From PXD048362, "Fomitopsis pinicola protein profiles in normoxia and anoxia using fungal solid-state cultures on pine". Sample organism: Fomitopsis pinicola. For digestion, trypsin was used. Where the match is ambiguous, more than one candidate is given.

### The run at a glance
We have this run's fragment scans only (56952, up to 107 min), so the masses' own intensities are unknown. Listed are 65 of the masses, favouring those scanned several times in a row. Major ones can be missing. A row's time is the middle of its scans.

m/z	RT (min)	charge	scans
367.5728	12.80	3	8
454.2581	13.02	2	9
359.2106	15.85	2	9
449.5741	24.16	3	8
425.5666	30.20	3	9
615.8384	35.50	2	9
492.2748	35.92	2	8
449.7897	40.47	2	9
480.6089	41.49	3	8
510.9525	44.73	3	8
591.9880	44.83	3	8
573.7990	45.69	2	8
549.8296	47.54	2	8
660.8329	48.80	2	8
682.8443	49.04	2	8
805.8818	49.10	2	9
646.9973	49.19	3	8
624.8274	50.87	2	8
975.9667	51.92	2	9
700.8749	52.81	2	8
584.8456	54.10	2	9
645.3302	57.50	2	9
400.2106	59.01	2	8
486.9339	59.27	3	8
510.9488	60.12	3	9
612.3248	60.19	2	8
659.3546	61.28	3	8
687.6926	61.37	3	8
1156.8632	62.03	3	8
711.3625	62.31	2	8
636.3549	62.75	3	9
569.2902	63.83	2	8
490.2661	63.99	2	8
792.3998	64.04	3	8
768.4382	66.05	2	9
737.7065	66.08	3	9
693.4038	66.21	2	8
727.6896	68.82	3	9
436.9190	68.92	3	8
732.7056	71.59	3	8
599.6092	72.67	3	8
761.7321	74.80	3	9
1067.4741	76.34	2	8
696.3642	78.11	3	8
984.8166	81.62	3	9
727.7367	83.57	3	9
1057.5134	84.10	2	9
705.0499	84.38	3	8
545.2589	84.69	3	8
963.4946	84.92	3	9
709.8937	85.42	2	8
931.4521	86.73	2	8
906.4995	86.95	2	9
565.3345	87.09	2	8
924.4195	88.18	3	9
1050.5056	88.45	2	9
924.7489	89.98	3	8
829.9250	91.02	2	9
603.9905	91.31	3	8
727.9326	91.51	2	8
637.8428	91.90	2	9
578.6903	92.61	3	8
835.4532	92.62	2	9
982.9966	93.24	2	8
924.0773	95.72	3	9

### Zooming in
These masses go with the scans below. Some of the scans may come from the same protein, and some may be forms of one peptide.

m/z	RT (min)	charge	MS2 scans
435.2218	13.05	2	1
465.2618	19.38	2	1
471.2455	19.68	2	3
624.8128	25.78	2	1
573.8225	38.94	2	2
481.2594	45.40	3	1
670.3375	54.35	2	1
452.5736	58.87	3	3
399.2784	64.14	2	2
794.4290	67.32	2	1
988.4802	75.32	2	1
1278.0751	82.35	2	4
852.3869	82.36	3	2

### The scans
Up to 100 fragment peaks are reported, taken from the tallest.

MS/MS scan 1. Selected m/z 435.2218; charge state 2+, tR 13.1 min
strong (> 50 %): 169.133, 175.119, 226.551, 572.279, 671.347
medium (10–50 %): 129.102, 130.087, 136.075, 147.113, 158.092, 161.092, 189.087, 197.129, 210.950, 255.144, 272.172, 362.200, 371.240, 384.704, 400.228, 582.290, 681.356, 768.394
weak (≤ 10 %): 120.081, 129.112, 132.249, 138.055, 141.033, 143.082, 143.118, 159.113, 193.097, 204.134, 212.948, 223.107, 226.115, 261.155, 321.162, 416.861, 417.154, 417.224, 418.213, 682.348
Match: TSVGYTGGK, firm
From: peptide-methionine (S)-S-oxide reductase (FOMPIDRAFT_1023978, S8FNS7, Fomitopsis schrenkii)
Matched peaks: 129.102: y1-18 | 130.087: y1-17 | 136.075: immonium Y | 147.113: y1 | 161.092: a2 | 189.087: b2 | 204.134: y2 | 261.155: y3 | 362.200: y4 | 384.704: y8^2 | 582.290: y6 | 681.356: y7 | 768.394: y8

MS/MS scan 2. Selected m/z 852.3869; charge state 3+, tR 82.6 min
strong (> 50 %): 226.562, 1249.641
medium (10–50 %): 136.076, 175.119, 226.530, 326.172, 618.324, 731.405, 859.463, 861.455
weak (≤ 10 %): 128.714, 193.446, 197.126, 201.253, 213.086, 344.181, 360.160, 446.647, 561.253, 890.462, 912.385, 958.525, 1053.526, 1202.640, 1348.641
Match: LYPFDTDENDEEEVQLNESIR, good
From: Cell division/GTP binding protein (DAEQUDRAFT_745065, A0A165QRJ4, Daedalea quercina)
Matched peaks: 136.076: immonium Y | 175.119: y1 | 618.324: y5 | 731.405: y6 | 859.463: y7 | 958.525: y8

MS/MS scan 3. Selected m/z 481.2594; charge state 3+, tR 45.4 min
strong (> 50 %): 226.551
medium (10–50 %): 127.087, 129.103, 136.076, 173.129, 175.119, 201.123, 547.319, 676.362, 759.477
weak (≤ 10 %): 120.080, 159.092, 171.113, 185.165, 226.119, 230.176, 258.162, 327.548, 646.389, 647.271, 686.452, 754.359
Match: no reliable match

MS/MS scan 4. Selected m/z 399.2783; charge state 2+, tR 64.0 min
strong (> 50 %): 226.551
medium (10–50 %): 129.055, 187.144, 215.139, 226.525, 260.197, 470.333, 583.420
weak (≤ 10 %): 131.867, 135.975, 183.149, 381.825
Match: TLLPLLK, good
From: NAD-binding protein (FOMPIDRAFT_139326, S8EUB9, Fomitopsis schrenkii)
Matched peaks: 187.144: a2 | 215.139: b2 | 260.197: y2 | 470.333: y4 | 583.420: y5

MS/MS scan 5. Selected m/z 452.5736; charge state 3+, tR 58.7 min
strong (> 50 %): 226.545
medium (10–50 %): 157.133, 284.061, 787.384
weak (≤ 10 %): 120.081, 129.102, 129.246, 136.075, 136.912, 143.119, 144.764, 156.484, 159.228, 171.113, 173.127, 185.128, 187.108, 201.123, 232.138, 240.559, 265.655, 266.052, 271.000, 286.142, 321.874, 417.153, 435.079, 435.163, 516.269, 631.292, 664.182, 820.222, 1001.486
Match: ALGLDVGVDFHGR, firm
From: Mandelate racemase/muconate lactonizing enzyme C-terminal domain-containing protein (FOMPIDRAFT_156081, S8EAV9, Fomitopsis schrenkii)
Matched peaks: 120.081: immonium F | 157.133: a2 | 185.128: b2 | 232.138: y2 | 286.142: internal GLD | 516.269: y4 | 631.292: y5 | 787.384: y7 | 1001.486: y9

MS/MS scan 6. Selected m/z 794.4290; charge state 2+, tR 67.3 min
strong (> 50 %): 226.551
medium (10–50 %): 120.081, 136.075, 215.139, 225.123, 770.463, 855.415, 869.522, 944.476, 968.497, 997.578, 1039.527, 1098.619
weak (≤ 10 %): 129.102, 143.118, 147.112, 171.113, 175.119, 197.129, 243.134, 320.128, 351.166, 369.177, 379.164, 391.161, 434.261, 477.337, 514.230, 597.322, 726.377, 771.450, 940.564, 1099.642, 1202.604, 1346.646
Match: AVDGFTGAVGNTPLIR, good
From: Cysteine synthase 1 (FOMPIDRAFT_147362, S8EH82, Fomitopsis schrenkii)
Matched peaks: 120.081: immonium F | 143.118: a2 | 171.113: b2 | 175.119: y1 | 770.463: y7 | 869.522: y8 | 940.564: y9 | 997.578: y10 | 1098.619: y11
Probably mixed in: ELGSYALEEYTSVK, 2+, precursor 794.89. Ions: 147.112: y1 | 243.134: b2 | 434.261: y4 | 597.322: y5 | 855.415: y7 | 968.497: y8 | 1039.527: y9 | 1202.604: y10 | 1346.646: y12

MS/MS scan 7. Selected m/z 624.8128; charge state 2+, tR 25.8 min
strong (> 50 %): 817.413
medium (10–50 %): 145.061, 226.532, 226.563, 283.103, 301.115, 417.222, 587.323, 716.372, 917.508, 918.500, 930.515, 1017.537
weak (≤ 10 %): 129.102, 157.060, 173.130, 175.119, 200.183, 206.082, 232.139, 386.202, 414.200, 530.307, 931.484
Match: SGSSITEGIGQGR, firm
From: Cysteine synthase 1 (FOMPIDRAFT_147362, S8EH82, Fomitopsis schrenkii)
Matched peaks: 145.061: b2 | 175.119: y1 | 232.139: y2 | 301.115: b4-18 | 414.200: b5-18 | 417.222: y4 | 530.307: y5 | 587.323: y6 | 716.372: y7 | 817.413: y8 | 930.515: y9 | 1017.537: y10

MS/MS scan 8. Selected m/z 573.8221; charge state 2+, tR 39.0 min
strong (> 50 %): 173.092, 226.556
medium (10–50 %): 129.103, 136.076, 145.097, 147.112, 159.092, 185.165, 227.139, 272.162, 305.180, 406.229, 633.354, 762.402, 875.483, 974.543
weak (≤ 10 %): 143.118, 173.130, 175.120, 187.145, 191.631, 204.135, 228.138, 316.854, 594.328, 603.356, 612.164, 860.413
Match: TAVIENLTTGK, firm
From: Aspergillopepsin (FOMPIDRAFT_1119172, S8EAB0, Fomitopsis schrenkii)
Matched peaks: 129.103: y1-18 | 145.097: a2 | 147.112: y1 | 173.092: b2 | 204.135: y2 | 272.162: b3 | 305.180: y3 | 406.229: y4 | 633.354: y6 | 762.402: y7 | 875.483: y8 | 974.543: y9

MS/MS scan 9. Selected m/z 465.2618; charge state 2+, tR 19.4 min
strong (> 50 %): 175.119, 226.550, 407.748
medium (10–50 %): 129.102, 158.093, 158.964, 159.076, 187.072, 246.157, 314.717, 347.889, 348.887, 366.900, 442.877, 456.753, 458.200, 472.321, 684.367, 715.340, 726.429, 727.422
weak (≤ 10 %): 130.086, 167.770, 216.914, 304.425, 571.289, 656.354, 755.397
Match: DADRLIAR, firm
From: Copper transport protein (FOMPIDRAFT_1113205, S8EK42, Fomitopsis schrenkii)
Matched peaks: 158.093: y1-17 | 159.076: a2 | 175.119: y1 | 187.072: b2 | 246.157: y2 | 314.717: y5^2 | 407.748: y7^2 | 456.753: precursor-17^2 | 458.200: b4 | 472.321: y4 | 571.289: b5 | 684.367: b6 | 726.429: y6-17 | 755.397: b7

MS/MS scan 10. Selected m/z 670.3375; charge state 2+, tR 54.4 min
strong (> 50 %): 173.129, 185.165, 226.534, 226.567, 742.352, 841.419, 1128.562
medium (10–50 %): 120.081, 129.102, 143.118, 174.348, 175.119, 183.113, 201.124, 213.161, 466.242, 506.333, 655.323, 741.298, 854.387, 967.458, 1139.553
Match: TVATILC(cam)DGAYR, firm
From: Cysteine synthase 1 (FOMPIDRAFT_147362, S8EH82, Fomitopsis schrenkii)
Matched peaks: 173.129: a2 | 175.119: y1 | 183.113: b2-18 | 201.124: b2 | 466.242: y4 | 741.298: y6 | 854.387: y7 | 967.458: y8 | 1139.553: y10

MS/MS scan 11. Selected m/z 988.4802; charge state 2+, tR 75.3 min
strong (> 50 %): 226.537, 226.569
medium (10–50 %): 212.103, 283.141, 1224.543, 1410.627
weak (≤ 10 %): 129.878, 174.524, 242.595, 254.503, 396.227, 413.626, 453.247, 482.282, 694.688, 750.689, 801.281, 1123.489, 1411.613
Match: GLPNAIWTDQFDNTANAK, tentative
From: Cysteine synthase 1 (FOMPIDRAFT_147362, S8EH82, Fomitopsis schrenkii), if the peptide is right
Matched peaks: 453.247: b5 | 1123.489: y10 | 1224.543: y11 | 1410.627: y12

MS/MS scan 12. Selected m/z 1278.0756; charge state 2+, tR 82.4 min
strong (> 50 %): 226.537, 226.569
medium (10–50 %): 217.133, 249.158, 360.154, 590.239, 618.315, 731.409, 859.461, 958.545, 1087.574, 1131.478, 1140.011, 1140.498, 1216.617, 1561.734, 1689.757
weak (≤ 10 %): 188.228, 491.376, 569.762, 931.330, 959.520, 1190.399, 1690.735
Same neutral mass as scan 2, in a different charge state and at about the same time. Recurring here: scan 2's y5, y6, y7 and y8.
Match: LYPFDTDENDEEEVQLNESIR, good
From: Cell division/GTP binding protein (DAEQUDRAFT_745065, A0A165QRJ4, Daedalea quercina)
Matched peaks: 249.158: a2 | 360.154: internal PFD | 618.315: y5 | 731.409: y6 | 859.461: y7 | 958.545: y8 | 1087.574: y9 | 1131.478: y19-17^2 | 1140.011: y19^2 | 1216.617: y10

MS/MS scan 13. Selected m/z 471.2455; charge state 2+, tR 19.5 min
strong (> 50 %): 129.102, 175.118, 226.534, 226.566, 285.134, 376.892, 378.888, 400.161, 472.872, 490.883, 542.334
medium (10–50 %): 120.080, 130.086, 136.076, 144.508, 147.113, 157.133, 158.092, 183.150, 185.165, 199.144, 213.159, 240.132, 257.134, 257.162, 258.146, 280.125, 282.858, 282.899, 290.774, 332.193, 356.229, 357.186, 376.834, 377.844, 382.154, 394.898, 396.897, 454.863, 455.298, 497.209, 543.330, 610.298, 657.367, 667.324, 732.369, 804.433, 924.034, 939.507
Match: HFDPIGQK, firm
From: peptide-methionine (S)-S-oxide reductase (FOMPIDRAFT_1023978, S8FNS7, Fomitopsis schrenkii)
Matched peaks: 120.080: immonium F | 129.102: y1-18 | 130.086: y1-17 | 147.113: y1 | 257.162: y2-18 | 258.146: y2-17 | 285.134: b2 | 332.193: y3 | 382.154: b3-18 | 400.161: b3 | 497.209: b4 | 542.334: y5 | 610.298: b5 | 657.367: y6 | 667.324: b6 | 804.433: y7

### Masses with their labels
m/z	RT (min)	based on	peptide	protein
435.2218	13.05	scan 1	TSVGYTGGK	peptide-methionine (S)-S-oxide reductase (S8FNS7)
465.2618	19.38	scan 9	DADRLIAR	Copper transport protein (S8EK42)
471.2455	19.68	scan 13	HFDPIGQK	peptide-methionine (S)-S-oxide reductase (S8FNS7)
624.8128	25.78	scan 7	SGSSITEGIGQGR	Cysteine synthase 1 (S8EH82)
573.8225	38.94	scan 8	TAVIENLTTGK	Aspergillopepsin (S8EAB0)
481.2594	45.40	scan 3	unlabelled	-
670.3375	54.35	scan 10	TVATILC(cam)DGAYR	Cysteine synthase 1 (S8EH82)
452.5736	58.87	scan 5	ALGLDVGVDFHGR	Mandelate racemase/muconate lactonizing enzyme C-terminal domain-containing protein (S8EAV9)
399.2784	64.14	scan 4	TLLPLLK	NAD-binding protein (S8EUB9)
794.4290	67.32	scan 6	AVDGFTGAVGNTPLIR	Cysteine synthase 1 (S8EH82)
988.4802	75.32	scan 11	GLPNAIWTDQFDNTANAK (uncertain)	Cysteine synthase 1 (S8EH82), if the peptide is right
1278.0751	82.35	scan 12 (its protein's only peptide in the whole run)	LYPFDTDENDEEEVQLNESIR	Cell division/GTP binding protein (A0A165QRJ4) (rests on one peptide)
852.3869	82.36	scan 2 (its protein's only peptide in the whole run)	LYPFDTDENDEEEVQLNESIR	Cell division/GTP binding protein (A0A165QRJ4) (rests on one peptide)

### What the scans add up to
- Scans 1 and 13: 2 peptides of peptide-methionine (S)-S-oxide reductase (FOMPIDRAFT_1023978, S8FNS7, Fomitopsis schrenkii). These scans cover residues 38-46 and 132-139 of its 177 residues.
- Scans 6, 7 and 10: 3 peptides of Cysteine synthase 1 (FOMPIDRAFT_147362, S8EH82, Fomitopsis schrenkii). These scans cover residues 18-33, 241-253 and 314-325 of its 356 residues. Scan 11 may belong here too.